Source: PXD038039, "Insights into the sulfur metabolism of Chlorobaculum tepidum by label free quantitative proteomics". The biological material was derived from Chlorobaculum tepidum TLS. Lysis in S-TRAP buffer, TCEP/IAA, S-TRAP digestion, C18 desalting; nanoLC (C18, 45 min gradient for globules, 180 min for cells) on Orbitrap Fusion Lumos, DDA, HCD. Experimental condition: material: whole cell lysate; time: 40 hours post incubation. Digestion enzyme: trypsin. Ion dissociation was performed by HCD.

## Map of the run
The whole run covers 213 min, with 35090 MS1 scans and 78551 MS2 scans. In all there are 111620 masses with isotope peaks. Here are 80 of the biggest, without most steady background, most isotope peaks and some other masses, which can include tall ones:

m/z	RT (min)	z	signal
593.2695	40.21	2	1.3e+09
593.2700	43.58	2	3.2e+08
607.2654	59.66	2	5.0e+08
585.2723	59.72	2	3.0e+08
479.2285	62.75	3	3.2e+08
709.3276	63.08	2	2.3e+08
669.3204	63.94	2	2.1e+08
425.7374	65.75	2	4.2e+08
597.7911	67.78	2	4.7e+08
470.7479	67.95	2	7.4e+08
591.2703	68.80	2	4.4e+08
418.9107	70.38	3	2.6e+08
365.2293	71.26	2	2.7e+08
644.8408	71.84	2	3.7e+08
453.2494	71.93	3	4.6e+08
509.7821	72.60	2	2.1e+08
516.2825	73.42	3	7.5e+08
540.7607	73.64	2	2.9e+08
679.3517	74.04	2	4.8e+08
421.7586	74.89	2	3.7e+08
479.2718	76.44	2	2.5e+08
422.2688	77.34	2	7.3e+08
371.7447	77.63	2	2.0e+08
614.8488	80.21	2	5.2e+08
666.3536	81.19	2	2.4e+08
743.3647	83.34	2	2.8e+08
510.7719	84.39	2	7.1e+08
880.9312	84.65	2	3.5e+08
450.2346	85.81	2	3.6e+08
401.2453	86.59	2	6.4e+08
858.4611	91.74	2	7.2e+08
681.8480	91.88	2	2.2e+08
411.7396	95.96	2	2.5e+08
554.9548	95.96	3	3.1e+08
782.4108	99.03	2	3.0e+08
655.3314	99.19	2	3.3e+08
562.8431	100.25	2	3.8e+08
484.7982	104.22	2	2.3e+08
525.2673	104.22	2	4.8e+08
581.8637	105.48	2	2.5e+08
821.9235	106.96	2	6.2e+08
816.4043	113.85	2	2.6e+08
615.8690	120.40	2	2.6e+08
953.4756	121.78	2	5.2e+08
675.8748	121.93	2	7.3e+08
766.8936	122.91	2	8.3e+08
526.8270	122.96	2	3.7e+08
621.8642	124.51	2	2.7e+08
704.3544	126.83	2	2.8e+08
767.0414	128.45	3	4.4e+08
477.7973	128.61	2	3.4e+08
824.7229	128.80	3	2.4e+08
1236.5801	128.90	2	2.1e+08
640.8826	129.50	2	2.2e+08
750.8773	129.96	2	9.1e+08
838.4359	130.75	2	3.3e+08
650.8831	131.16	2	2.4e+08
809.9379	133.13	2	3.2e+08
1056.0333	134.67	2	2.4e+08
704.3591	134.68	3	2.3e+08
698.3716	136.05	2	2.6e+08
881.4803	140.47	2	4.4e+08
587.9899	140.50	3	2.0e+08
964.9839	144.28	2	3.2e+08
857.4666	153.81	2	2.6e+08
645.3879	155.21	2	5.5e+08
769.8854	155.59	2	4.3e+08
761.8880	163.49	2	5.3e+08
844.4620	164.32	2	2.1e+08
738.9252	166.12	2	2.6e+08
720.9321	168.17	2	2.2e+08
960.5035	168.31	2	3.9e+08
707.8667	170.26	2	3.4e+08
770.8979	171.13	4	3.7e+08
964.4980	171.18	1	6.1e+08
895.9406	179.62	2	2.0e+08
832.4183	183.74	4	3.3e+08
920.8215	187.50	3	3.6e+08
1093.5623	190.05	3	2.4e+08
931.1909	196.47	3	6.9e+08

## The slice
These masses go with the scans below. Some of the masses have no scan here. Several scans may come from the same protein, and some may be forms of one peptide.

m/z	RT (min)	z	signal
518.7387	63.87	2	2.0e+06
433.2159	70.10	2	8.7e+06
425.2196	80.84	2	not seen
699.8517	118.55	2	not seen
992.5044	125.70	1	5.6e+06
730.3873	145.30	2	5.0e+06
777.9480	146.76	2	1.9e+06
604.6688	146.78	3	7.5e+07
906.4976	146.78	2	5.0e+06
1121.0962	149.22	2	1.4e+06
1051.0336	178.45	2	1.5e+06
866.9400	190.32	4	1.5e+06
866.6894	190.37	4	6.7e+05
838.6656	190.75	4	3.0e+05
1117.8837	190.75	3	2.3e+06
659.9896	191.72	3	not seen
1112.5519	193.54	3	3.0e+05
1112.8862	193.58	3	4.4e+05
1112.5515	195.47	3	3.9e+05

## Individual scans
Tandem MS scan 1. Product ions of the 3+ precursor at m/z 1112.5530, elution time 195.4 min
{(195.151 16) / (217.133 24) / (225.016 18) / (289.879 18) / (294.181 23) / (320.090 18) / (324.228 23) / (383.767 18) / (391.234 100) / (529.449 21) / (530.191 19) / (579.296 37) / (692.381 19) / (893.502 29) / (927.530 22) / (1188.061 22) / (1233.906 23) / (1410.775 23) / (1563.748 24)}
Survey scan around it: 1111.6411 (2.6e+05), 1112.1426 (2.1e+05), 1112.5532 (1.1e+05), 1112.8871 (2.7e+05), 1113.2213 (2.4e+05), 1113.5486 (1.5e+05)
Best hit: INGM[Oxidation]DISFVTSAKTDEEAYELLSLLGMPFK (60%)
Assigned peaks: 294.18 [y2] | 320.09 [internal GM[Oxidation]D] | 391.23 [y3] | 530.19 [b5-NH3] | 579.30 [y5] | 692.38 [y6] | 1410.78 [y12]

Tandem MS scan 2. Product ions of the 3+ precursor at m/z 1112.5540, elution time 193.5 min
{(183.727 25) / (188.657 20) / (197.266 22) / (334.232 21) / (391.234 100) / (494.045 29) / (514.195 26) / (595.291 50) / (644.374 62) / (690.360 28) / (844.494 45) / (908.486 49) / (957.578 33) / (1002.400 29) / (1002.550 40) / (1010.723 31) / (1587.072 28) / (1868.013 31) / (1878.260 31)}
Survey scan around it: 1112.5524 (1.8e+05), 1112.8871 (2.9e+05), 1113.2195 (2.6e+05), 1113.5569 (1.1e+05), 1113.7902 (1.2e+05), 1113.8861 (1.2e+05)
Best hit: INGMDISFVTSAKTDEEAYELLSLLGM[Oxidation]PFK (60%)
Assigned peaks: 391.23 [y3] | 514.20 [b5-NH3] | 595.29 [y5] | 644.37 [y6-CH4SO] | 844.49 [y8-CH4SO] | 908.49 [y8] | 957.58 [y9-CH4SO]

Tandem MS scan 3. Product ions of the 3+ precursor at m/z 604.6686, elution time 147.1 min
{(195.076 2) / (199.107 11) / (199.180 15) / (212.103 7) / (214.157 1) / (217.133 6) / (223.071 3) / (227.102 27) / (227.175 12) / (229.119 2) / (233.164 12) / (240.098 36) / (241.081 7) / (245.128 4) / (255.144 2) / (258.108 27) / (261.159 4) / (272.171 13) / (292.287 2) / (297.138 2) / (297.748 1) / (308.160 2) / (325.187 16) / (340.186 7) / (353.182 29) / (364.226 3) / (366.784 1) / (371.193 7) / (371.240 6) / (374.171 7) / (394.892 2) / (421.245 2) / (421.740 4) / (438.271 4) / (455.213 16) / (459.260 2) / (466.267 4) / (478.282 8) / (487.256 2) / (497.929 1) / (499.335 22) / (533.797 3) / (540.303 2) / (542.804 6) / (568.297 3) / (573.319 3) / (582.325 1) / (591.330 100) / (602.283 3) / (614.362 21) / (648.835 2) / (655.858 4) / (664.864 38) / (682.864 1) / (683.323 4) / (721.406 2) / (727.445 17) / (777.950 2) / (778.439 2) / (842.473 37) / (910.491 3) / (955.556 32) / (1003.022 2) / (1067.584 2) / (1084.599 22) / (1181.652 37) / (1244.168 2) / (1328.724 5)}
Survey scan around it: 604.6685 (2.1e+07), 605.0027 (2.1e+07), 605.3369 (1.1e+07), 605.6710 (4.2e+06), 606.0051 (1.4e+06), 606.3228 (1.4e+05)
Best hit: EQIIFPEIDIDKVPR (99%)
Assigned peaks: 199.11 [internal PE-CO] | 199.18 [internal II-CO] | 217.13 [internal FP-CO] | 227.10 [internal PE] | 227.18 [internal II] | 229.12 [internal ID] | 233.16 [internal IF-CO] | 240.10 [b2-H2O] | 241.08 [b2-NH3] | 245.13 [internal FP] | 255.14 [y2-NH3] | 258.11 [b2] | 261.16 [internal IF] | 272.17 [y2] | 340.19 [internal PEI] | 353.18 [b3-H2O] | 364.23 [y6++] | 371.19 [b3] | 371.24 [y3] | 374.17 [internal FPE] | 421.74 [y7++] | 455.21 [internal PEID] | 466.27 [b4-H2O] | 478.28 [y8++] | 487.26 [internal IFPE] | 499.34 [y4] | 533.80 [y9-H2O++] | 542.80 [y9++] | 568.30 [internal PEIDI] | 582.33 [y10-H2O++] | 591.33 [y10++] | 614.36 [y5] | 655.86 [y11-H2O++] | 664.86 [y11++] | 683.32 [internal PEIDID] | 721.41 [y12++] | 727.45 [y6] | 777.95 [y13++] | 842.47 [y7] | 955.56 [y8] | 1084.60 [y9] | 1181.65 [y10] | 1328.72 [y11]

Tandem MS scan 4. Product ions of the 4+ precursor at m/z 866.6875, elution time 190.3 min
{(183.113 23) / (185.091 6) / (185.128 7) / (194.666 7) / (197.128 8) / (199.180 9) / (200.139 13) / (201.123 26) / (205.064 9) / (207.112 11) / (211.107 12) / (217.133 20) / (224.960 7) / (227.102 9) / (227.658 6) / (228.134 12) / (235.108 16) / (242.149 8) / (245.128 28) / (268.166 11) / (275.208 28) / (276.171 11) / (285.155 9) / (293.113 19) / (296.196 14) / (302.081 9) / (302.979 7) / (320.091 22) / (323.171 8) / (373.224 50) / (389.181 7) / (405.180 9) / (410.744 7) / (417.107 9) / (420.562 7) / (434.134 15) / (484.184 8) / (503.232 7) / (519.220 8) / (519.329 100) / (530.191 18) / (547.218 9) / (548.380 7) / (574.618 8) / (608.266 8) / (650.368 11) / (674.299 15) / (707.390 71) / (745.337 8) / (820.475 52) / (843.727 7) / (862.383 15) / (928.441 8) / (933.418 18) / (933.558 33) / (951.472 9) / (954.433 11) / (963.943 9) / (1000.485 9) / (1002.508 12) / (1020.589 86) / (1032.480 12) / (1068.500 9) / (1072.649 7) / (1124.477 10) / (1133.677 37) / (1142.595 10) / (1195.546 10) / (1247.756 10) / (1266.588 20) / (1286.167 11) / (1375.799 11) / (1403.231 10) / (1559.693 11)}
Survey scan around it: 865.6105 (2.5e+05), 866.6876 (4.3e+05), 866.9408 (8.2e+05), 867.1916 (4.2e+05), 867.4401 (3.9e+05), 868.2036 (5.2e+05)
Best hit: INGM[Oxidation]DISFVTSAKTDEEAYELLSLLGMPFKK (90%)
Assigned peaks: 183.11 [internal IS-H2O] | 200.14 [a2] | 201.12 [internal IS] | 205.06 [internal GM[Oxidation]] | 207.11 [internal SF-CO] | 211.11 [b2-NH3] | 217.13 [internal PF-CO] | 228.13 [b2] | 235.11 [internal SF] | 245.13 [internal PF] | 275.21 [y2] | 276.17 [internal FK] | 285.16 [b3] | 293.11 [internal YE] | 320.09 [internal GM[Oxidation]D] | 373.22 [internal PFK] | 410.74 [y7++] | 434.13 [internal NGM[Oxidation]D] | 519.22 [a5] | 519.33 [y4] | 530.19 [b5-NH3] | 547.22 [b5] | 650.37 [y5] | 707.39 [y6] | 820.48 [y7] | 933.56 [y8] | 954.43 [b18-H2O++] | 1020.59 [y9] | 1133.68 [y10] | 1375.80 [y12]

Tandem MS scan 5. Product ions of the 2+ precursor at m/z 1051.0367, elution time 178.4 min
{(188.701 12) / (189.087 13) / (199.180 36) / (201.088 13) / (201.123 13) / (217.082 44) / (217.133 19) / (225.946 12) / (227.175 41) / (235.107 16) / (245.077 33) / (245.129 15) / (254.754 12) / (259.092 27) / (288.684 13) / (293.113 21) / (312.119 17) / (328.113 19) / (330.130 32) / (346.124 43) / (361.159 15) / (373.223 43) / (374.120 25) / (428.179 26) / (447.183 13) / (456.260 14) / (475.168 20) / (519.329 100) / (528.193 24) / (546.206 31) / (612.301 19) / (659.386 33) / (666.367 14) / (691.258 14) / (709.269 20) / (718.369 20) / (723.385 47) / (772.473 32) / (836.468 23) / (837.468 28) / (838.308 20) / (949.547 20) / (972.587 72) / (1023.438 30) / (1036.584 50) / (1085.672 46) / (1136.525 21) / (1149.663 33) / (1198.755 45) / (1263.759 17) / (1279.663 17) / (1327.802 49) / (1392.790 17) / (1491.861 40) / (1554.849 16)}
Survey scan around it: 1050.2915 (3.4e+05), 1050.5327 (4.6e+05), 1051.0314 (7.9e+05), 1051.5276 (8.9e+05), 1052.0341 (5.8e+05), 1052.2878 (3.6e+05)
Best hit: TDEEAYELLSLLGM[Oxidation]PFKK at M+1 (99%)
Assigned peaks: 189.09 [a2] | 217.08 [b2] | 312.12 [internal EEA-H2O] | 328.11 [b3-H2O] | 330.13 [internal EEA] | 346.12 [b3] | 373.22 [internal PFK] | 374.12 [internal DEE] | 475.17 [b4] | 519.33 [y4] | 528.19 [b5-H2O] | 546.21 [b5] | 659.39 [y6-CH4SO] | 666.37 [y5] | 691.26 [b6-H2O] | 709.27 [b6] | 723.39 [y6] | 772.47 [y7-CH4SO] | 836.47 [y7] | 837.47 [y7 iso1] | 838.31 [b7] | 949.55 [y8] | 972.59 [y9-CH4SO] | 1036.58 [y9] | 1085.67 [y10-CH4SO] | 1149.66 [y10] | 1198.76 [y11-CH4SO] | 1327.80 [y12-CH4SO] | 1554.85 [y13]

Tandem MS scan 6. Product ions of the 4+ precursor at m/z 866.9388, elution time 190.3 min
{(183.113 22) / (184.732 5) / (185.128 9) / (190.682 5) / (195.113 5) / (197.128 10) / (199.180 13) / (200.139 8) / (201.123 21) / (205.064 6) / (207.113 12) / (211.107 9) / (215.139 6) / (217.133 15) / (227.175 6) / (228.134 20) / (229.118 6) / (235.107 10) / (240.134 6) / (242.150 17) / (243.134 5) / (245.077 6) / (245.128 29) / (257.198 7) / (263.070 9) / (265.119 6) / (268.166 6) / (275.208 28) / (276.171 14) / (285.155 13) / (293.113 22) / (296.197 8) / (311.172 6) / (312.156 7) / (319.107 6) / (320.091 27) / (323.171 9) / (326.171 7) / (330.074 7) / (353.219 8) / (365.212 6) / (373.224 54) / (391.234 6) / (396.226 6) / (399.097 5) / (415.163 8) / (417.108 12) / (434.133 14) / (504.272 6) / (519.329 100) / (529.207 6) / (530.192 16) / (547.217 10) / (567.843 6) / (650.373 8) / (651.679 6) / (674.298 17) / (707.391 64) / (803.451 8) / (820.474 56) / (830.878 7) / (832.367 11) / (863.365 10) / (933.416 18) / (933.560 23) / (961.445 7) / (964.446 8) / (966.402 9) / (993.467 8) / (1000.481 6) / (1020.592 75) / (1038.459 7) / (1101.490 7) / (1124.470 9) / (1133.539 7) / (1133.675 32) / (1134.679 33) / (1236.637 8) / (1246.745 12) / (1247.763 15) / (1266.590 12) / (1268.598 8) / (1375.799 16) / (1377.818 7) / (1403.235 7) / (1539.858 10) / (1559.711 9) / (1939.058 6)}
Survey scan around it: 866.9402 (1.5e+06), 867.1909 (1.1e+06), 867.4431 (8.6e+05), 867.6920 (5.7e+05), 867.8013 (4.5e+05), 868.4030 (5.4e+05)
Best hit: INGM[Oxidation]DISFVTSAKTDEEAYELLSLLGMPFKK at M+1 (90%)
Assigned peaks: 183.11 [internal IS-H2O] | 199.18 [internal LL-CO] | 200.14 [a2] | 201.12 [internal IS] | 205.06 [internal GM[Oxidation]] | 207.11 [internal SF-CO] | 211.11 [b2-NH3] | 215.14 [internal EL-CO] | 217.13 [internal PF-CO] | 227.18 [internal LL] | 228.13 [b2] | 229.12 [internal DI] | 235.11 [internal SF] | 243.13 [internal EL] | 245.08 [internal DE] | 245.13 [internal PF] | 257.20 [y2-H2O] | 263.07 [internal M[Oxidation]D] | 265.12 [internal YE-CO] | 275.21 [y2] | 276.17 [internal FK] | 285.16 [b3] | 293.11 [internal YE] | 319.11 [internal NGM[Oxidation]] | 320.09 [internal GM[Oxidation]D] | 373.22 [internal PFK] | 415.16 [b4-NH3] | 434.13 [internal NGM[Oxidation]D] | 519.33 [y4] | 529.21 [b5-H2O] | 530.19 [b5-NH3] | 547.22 [b5] | 650.37 [y5] | 707.39 [y6] | 803.45 [y7-NH3] | 820.47 [y7] | 933.56 [y8] | 993.47 [b9] | 1020.59 [y9] | 1133.68 [y10] | 1134.68 [y10 iso1] | 1375.80 [y12]

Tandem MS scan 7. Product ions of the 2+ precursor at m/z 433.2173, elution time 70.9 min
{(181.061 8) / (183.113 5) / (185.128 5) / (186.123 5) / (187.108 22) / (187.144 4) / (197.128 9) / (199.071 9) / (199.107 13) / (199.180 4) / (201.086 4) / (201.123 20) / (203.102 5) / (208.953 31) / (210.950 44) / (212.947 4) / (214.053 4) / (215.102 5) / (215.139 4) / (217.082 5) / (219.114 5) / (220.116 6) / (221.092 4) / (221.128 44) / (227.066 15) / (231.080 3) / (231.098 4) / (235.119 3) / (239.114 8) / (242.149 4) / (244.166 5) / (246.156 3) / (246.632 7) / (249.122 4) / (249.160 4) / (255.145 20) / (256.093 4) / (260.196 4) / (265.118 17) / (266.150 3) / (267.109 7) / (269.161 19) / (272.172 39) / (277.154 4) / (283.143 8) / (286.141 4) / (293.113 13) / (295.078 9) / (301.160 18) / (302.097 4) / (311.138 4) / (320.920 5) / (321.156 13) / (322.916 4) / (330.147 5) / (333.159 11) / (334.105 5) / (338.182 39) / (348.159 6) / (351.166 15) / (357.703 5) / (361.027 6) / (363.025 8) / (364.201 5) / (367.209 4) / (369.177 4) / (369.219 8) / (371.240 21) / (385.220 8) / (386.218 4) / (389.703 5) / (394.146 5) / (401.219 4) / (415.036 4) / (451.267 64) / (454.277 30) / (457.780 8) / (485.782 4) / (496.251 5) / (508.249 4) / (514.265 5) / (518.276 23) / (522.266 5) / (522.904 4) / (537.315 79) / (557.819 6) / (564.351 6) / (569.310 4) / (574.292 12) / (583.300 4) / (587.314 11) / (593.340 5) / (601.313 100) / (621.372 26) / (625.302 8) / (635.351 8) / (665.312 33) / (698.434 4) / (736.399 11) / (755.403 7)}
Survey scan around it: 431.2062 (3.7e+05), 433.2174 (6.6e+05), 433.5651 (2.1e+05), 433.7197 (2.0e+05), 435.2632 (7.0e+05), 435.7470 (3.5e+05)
Best hit: SIM[Oxidation]M[Oxidation]VPR (99%)
Assigned peaks: 183.11 [b2-H2O] | 201.12 [b2] | 255.15 [y2-NH3] | 272.17 [y2] | 301.16 [y5-CH4SO++] | 330.15 [b3-H2O] | 333.16 [y5++] | 348.16 [b3] | 357.70 [y6-CH4SO++] | 371.24 [y3] | 389.70 [y6++] | 401.22 [precursor-CH4SO++] | 454.28 [y4-CH4SO] | 518.28 [y4] | 601.31 [y5-CH4SO] | 665.31 [y5]

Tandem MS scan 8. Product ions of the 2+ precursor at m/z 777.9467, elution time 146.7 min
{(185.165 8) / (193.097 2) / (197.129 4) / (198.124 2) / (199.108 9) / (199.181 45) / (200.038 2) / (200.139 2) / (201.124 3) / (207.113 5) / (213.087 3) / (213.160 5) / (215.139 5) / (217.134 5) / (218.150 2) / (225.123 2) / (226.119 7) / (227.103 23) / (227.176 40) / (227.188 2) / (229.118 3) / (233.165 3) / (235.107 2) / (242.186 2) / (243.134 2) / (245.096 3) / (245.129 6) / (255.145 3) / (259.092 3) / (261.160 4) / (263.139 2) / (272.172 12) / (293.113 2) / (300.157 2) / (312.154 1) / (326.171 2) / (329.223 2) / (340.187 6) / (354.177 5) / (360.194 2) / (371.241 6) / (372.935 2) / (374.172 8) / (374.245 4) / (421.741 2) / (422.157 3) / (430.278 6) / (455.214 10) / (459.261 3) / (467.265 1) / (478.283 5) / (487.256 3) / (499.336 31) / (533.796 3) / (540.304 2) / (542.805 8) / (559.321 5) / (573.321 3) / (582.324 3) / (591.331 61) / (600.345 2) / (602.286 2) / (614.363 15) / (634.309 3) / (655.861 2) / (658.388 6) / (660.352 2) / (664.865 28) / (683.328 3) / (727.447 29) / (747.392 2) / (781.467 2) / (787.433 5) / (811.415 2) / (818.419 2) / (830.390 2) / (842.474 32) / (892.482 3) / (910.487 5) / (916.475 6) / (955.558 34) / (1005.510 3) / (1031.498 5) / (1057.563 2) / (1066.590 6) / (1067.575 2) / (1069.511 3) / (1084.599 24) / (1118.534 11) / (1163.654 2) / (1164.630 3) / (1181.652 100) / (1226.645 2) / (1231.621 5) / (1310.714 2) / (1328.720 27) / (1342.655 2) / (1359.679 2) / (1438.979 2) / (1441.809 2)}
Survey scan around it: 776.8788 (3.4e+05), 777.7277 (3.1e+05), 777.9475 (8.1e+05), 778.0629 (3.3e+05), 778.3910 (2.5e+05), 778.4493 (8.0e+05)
Compared with scan 3, the neutral mass is about 257.11 Da lighter. The two peak together, so the shorter may have broken off the longer in the ion source. The peaks in common include that scan's y8, y8++, y9, y9++, y10, y10++, y11 and y11++.
Best hit: IIFPEIDIDKVPR (99%)
Assigned peaks: 197.13 [internal VP] | 199.11 [internal PE-CO] | 199.18 [a2] | 201.12 [internal ID-CO] | 215.14 [internal EI-CO] | 217.13 [internal FP-CO] | 225.12 [internal EI-H2O] | 227.10 [internal PE] | 227.18 [b2] | 229.12 [internal ID] | 233.17 [internal IF-CO] | 243.13 [internal EI] | 245.13 [internal FP] | 255.15 [y2-NH3] | 261.16 [internal IF] | 272.17 [y2] | 340.19 [internal PEI] | 371.24 [y3] | 374.17 [internal FPE] | 374.25 [b3] | 421.74 [y7++] | 455.21 [internal PEID] | 478.28 [y8++] | 487.26 [internal IFPE] | 499.34 [y4] | 533.80 [y9-H2O++] | 542.81 [y9++] | 582.32 [b5-H2O] | 591.33 [y10++] | 600.35 [b5] | 614.36 [y5] | 655.86 [y11-H2O++] | 664.87 [y11++] | 683.33 [internal PEIDID] | 727.45 [y6] | 842.47 [y7] | 955.56 [y8] | 1066.59 [y9-H2O] | 1067.58 [y9-NH3] | 1084.60 [y9] | 1163.65 [y10-H2O] | 1164.63 [y10-NH3] | 1181.65 [y10] | 1310.71 [y11-H2O] | 1328.72 [y11] | 1441.81 [y12]

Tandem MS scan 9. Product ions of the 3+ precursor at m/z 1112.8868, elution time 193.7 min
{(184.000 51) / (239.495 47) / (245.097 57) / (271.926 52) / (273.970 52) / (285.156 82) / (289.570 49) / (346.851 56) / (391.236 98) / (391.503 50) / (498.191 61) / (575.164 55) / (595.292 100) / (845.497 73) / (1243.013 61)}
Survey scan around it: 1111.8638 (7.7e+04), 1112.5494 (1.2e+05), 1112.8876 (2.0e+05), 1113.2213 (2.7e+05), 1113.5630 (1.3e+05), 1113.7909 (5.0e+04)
Best hit: INGMDISFVTSAKTDEEAYELLSLLGM[Oxidation]PFK at M+1 (60%)
Assigned peaks: 285.16 [b3] | 391.24 [y3] | 595.29 [y5]

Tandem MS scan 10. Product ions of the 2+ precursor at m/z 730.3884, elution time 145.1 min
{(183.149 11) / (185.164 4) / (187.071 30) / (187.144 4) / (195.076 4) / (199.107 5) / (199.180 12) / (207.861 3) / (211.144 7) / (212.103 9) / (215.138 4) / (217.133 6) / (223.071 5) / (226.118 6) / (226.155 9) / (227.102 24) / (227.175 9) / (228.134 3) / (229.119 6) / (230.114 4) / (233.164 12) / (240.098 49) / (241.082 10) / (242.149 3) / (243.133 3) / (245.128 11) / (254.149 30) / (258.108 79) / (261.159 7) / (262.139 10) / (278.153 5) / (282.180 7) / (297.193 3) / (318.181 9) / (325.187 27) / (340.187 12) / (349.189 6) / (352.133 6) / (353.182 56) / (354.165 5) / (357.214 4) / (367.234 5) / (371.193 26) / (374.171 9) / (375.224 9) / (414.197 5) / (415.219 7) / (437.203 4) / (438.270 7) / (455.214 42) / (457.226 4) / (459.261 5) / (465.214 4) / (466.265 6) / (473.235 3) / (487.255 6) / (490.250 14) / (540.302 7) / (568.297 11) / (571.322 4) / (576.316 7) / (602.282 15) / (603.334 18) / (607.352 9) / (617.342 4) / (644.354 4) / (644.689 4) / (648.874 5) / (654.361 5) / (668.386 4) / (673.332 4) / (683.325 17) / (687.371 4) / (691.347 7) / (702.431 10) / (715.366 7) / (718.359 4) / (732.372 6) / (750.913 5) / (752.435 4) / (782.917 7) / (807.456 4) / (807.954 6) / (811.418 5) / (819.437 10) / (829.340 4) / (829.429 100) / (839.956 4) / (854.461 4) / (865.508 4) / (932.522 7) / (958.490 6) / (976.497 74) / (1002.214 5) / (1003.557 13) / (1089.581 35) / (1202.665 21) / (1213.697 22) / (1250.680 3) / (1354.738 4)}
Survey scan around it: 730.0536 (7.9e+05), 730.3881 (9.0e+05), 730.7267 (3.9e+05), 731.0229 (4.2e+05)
Relative to scan 3, this peptide measures about 352.22 Da lighter. Shared peaks include scan 3's b2 and b3. Moved by the same mass: that scan's y5 to 262.14 (y2 here), y6 to 375.22 (y3 here), y7 to 490.25 (y4 here), y8 to 603.33 (y5 here), y9 to 732.37 (y6 here).
Best hit: EQIIFPEIDIDK (99%)
Assigned peaks: 199.11 [internal PE-CO] | 199.18 [internal II-CO] | 215.14 [internal EI-CO] | 217.13 [internal FP-CO] | 227.10 [internal PE] | 227.18 [internal II] | 229.12 [internal ID] | 230.11 [a2] | 233.16 [internal IF-CO] | 240.10 [b2-H2O] | 241.08 [b2-NH3] | 242.15 [internal QI] | 243.13 [internal EI] | 245.13 [internal FP] | 258.11 [b2] | 261.16 [internal IF] | 262.14 [y2] | 340.19 [internal PEI] | 353.18 [b3-H2O] | 354.17 [b3-NH3] | 357.21 [y3-H2O] | 371.19 [b3] | 374.17 [internal FPE] | 375.22 [y3] | 415.22 [y7++] | 455.21 [internal PEID] | 457.23 [internal IDID] | 466.27 [b4-H2O] | 487.26 [internal IFPE] | 490.25 [y4] | 568.30 [internal PEIDI] | 603.33 [y5] | 683.33 [internal PEIDID] | 732.37 [y6] | 811.42 [y7-H2O] | 829.43 [y7] | 958.49 [y8-H2O] | 976.50 [y8] | 1089.58 [y9] | 1202.67 [y10]
Apparently also in the isolation window: GEAPGVLFGM[Oxidation]PIAIKDNIAMK (3+), giving 187.07 [b2] | 278.15 [y2] | 349.19 [y3] | 576.32 [y5] | 691.35 [y6] | 819.44 [y7] | 932.52 [y8] | 1003.56 [y9] | 1213.70 [y11]

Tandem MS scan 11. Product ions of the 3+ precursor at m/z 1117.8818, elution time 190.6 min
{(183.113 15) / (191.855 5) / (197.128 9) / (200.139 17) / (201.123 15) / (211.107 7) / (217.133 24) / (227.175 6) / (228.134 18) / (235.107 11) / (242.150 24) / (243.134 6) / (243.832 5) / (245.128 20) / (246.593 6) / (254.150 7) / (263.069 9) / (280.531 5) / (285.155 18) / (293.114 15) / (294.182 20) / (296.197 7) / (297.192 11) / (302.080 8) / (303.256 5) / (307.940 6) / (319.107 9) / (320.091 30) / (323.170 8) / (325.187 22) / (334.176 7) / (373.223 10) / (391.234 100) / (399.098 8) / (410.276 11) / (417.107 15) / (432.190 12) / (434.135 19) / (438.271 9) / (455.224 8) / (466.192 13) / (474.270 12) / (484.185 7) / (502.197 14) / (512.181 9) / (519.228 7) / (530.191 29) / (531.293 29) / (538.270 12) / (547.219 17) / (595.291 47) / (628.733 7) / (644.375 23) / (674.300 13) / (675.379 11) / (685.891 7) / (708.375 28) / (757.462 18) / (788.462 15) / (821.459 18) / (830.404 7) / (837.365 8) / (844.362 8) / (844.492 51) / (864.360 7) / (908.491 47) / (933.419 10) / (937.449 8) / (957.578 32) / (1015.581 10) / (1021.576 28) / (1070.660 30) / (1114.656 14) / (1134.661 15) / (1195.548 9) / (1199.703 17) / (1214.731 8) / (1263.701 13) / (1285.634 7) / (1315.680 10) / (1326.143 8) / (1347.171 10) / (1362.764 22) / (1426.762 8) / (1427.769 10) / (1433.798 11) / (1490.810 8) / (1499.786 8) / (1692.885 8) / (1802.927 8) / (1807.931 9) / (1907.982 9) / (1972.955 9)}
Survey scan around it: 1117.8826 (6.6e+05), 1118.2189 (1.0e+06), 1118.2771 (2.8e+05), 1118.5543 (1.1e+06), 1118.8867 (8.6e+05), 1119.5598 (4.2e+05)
Relative to scan 4, this peptide measures about 112.10 Da lighter. The peaks in common include scan 4's b2, b3 and b5. Moved by the same mass: scan 4's y5 to 538.27 (y4 here), y6 to 595.29 (y5 here), y7 to 708.38 (y6 here), y8 to 821.46 (y7 here), y9 to 908.49 (y8 here).
Best hit: INGM[Oxidation]DISFVTSAKTDEEAYELLSLLGM[Oxidation]PFK (99%)
Assigned peaks: 200.14 [a2] | 211.11 [b2-NH3] | 228.13 [b2] | 285.16 [b3] | 294.18 [y2] | 319.11 [internal NGM[Oxidation]] | 320.09 [internal GM[Oxidation]D] | 334.18 [internal SFV] | 373.22 [y3-H2O] | 391.23 [y3] | 432.19 [b4] | 434.14 [internal NGM[Oxidation]D] | 474.27 [y4-CH4SO] | 530.19 [b5-NH3] | 531.29 [y5-CH4SO] | 538.27 [y4] | 547.22 [b5] | 595.29 [y5] | 644.38 [y6-CH4SO] | 708.38 [y6] | 757.46 [y7-CH4SO] | 821.46 [y7] | 830.40 [b8-CH4SO] | 844.49 [y8-CH4SO] | 908.49 [y8] | 957.58 [y9-CH4SO] | 1021.58 [y9] | 1070.66 [y10-CH4SO] | 1134.66 [y10] | 1199.70 [y11-CH4SO] | 1263.70 [y11] | 1362.76 [y12-CH4SO] | 1426.76 [y12] | 1427.77 [y12 iso1] | 1433.80 [y13-CH4SO]

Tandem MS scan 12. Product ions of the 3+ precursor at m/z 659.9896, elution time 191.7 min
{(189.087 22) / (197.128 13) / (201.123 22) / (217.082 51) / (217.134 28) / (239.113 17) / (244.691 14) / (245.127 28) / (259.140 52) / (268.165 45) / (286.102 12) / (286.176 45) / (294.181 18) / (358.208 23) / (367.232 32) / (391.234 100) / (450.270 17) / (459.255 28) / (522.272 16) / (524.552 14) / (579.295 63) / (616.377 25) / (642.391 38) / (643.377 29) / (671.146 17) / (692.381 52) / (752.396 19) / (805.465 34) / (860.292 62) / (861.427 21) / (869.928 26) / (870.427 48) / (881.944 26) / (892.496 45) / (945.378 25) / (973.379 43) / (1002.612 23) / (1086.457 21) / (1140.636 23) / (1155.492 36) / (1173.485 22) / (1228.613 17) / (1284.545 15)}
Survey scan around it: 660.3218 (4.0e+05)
Best hit: TDEEAYELLSLLGMPFK plus a sodium ion in place of a proton (+21.982 Da), site not determined (90%)
Assigned peaks: 189.09 [a2] | 201.12 [internal LS] | 217.08 [b2] | 217.13 [internal PF-CO] | 245.13 [internal PF] | 294.18 [y2] | 391.23 [y3] | 522.27 [y4] | 579.30 [y5] | 692.38 [y6] | 752.40 [y13++] | 805.47 [y7] | 860.29 [b7] | 892.50 [y8] | 945.38 [a8] | 973.38 [b8] | 1086.46 [b9] | 1155.49 [b10-H2O] | 1173.49 [b10]

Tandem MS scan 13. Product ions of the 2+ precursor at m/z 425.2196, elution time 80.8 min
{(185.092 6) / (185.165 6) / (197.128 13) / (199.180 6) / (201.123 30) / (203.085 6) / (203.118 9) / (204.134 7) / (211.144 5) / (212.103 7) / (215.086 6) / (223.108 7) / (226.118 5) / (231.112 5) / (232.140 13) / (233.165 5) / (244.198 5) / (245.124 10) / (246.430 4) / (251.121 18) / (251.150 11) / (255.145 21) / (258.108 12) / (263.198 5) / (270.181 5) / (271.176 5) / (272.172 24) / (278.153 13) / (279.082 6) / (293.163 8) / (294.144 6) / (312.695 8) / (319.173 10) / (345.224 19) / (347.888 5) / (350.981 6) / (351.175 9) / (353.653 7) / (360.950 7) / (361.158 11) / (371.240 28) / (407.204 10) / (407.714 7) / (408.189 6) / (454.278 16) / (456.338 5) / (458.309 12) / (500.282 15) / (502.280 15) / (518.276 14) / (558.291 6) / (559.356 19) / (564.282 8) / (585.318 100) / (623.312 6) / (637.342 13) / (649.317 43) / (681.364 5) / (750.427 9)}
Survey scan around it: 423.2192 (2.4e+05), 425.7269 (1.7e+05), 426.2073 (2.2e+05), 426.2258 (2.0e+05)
Relative to scan 7, the neutral mass is about 16.00 Da lighter. Shared peaks include that scan's b2, y2, y3 and y4. Shifted by that mass: that scan's y5 to 649.32.
Best hit: SIMM[Oxidation]VPR (55%); else SIM[Oxidation]MVPR (45%)
Same sequence; the site is what is uncertain.
Assigned peaks, taking the likeliest candidate: 201.12 [b2] | 255.15 [y2-NH3] | 272.17 [y2] | 371.24 [y3] | 454.28 [y4-CH4SO] | 518.28 [y4] | 585.32 [y5-CH4SO] | 649.32 [y5]

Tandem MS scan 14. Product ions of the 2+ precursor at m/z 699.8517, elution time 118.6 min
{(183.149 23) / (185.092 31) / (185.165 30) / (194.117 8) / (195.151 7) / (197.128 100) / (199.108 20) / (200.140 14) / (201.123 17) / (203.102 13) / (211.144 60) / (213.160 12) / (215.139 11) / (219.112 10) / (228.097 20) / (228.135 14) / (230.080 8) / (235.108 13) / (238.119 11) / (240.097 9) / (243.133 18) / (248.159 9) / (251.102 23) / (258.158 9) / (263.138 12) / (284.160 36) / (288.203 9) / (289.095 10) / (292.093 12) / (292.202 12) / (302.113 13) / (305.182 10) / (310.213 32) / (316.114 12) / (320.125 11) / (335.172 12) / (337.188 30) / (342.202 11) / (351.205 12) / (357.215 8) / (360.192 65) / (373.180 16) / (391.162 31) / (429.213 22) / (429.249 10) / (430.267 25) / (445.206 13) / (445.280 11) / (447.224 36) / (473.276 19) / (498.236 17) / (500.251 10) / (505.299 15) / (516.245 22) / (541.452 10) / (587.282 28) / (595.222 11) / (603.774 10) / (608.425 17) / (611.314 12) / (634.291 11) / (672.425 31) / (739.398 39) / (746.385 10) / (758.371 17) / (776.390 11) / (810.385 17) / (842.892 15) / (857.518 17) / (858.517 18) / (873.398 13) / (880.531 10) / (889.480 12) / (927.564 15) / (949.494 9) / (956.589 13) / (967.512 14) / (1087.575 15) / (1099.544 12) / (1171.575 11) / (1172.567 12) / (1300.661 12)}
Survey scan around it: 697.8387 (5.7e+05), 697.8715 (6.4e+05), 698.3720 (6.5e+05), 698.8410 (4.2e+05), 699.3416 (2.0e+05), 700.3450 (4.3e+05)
Best hit: INGM[Oxidation]DISFVTSAK (90%)
Assigned peaks: 200.14 [a2] | 201.12 [y2-NH3] | 228.14 [b2] | 305.18 [y3] | 505.30 [y5] | 739.40 [y7] | 949.49 [y9-H2O] | 967.51 [y9] | 1171.58 [y11]

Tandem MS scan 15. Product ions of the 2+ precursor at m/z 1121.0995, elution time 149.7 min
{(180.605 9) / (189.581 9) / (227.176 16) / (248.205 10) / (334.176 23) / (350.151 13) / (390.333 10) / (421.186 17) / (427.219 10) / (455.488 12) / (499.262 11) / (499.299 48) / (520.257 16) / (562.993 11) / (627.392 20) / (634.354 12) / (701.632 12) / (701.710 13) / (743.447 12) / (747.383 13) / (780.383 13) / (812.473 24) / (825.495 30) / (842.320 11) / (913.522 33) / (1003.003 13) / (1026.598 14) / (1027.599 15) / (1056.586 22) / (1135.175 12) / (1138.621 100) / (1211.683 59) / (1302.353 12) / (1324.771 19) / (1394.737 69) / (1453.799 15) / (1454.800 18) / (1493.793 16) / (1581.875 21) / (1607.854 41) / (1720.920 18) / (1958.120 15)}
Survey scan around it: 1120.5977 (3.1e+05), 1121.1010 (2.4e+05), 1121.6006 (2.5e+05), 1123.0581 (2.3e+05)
Best hit: LLETAMQELGQITGQKPQVR at M+1 (60%); else LLETAMQ[Deamidated]ELGQITGQKPQVR (30%)
Deamidation and a 13C precursor both add about 1 Da.
Assigned peaks, taking the likeliest candidate: 227.18 [b2] | 499.30 [y4] | 627.39 [y5] | 812.47 [y7] | 913.52 [y8] | 1026.60 [y9] | 1027.60 [y9 iso1] | 1211.68 [y11] | 1324.77 [y12] | 1453.80 [y13] | 1454.80 [y13 iso1] | 1581.88 [y14]

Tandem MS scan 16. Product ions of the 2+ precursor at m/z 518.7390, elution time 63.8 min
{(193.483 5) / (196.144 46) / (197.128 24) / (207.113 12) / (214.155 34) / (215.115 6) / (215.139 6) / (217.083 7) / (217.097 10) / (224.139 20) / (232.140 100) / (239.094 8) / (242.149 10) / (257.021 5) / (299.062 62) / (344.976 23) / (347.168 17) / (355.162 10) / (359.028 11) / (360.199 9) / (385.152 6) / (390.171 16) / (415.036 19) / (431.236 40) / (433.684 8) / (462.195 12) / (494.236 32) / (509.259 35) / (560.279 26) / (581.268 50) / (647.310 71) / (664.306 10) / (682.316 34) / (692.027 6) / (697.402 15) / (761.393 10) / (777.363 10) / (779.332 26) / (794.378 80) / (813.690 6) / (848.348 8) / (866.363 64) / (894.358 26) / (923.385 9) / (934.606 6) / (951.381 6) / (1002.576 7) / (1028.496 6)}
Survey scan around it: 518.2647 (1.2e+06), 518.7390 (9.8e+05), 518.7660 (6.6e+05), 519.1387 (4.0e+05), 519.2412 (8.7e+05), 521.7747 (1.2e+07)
Best hit: GLSD[Dehydrated]TSFDGR (85%)
Assigned peaks: 215.12 [y2-NH3] | 232.14 [y2] | 347.17 [y3] | 355.16 [b4] | 390.17 [y7++] | 433.68 [y8++] | 494.24 [y4] | 581.27 [y5] | 664.31 [y6-H2O] | 682.32 [y6] | 779.33 [y7] | 848.35 [y8-H2O] | 866.36 [y8]

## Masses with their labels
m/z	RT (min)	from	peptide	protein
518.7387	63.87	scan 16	GLSD[Dehydrated]TSFDGR	rplE
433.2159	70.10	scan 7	SIM[Oxidation]M[Oxidation]VPR	rplE
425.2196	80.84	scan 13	SIMM[Oxidation]VPR (site uncertain)	rplE
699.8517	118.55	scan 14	INGM[Oxidation]DISFVTSAK	rplE
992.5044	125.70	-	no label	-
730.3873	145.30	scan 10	EQIIFPEIDIDK	rplE
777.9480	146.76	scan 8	IIFPEIDIDKVPR	rplE
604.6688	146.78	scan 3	EQIIFPEIDIDKVPR	rplE
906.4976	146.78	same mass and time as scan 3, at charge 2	EQIIFPEIDIDKVPR	rplE
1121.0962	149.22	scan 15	LLETAMQELGQITGQKPQVR at M+1 (uncertain)	rplE
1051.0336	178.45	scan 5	TDEEAYELLSLLGM[Oxidation]PFKK at M+1	rplE
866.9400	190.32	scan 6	INGM[Oxidation]DISFVTSAKTDEEAYELLSLLGMPFKK at M+1	rplE
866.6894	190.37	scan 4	INGM[Oxidation]DISFVTSAKTDEEAYELLSLLGMPFKK	rplE
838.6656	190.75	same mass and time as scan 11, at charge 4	INGM[Oxidation]DISFVTSAKTDEEAYELLSLLGM[Oxidation]PFK	rplE
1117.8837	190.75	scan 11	INGM[Oxidation]DISFVTSAKTDEEAYELLSLLGM[Oxidation]PFK	rplE
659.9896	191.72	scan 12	TDEEAYELLSLLGMPFK + a sodium ion in place of a proton (+21.982 Da) (site open)	rplE
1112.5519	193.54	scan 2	INGMDISFVTSAKTDEEAYELLSLLGM[Oxidation]PFK (uncertain)	rplE, if the peptide is right
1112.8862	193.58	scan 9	INGMDISFVTSAKTDEEAYELLSLLGM[Oxidation]PFK at M+1 (uncertain)	rplE, if the peptide is right
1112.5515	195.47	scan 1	INGM[Oxidation]DISFVTSAKTDEEAYELLSLLGMPFK (uncertain)	rplE, if the peptide is right

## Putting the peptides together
- Scans 3, 4, 5, 6, 7, 8, 10, 11, 12, 13, 14, 15 and 16: 11 peptides of Large ribosomal subunit protein uL5 (rplE, Q8KAI4). These scans cover residues 25-31, 50-69, 117-126 and 135-180 of its 183 residues. Scans 1, 2 and 9 may belong here too.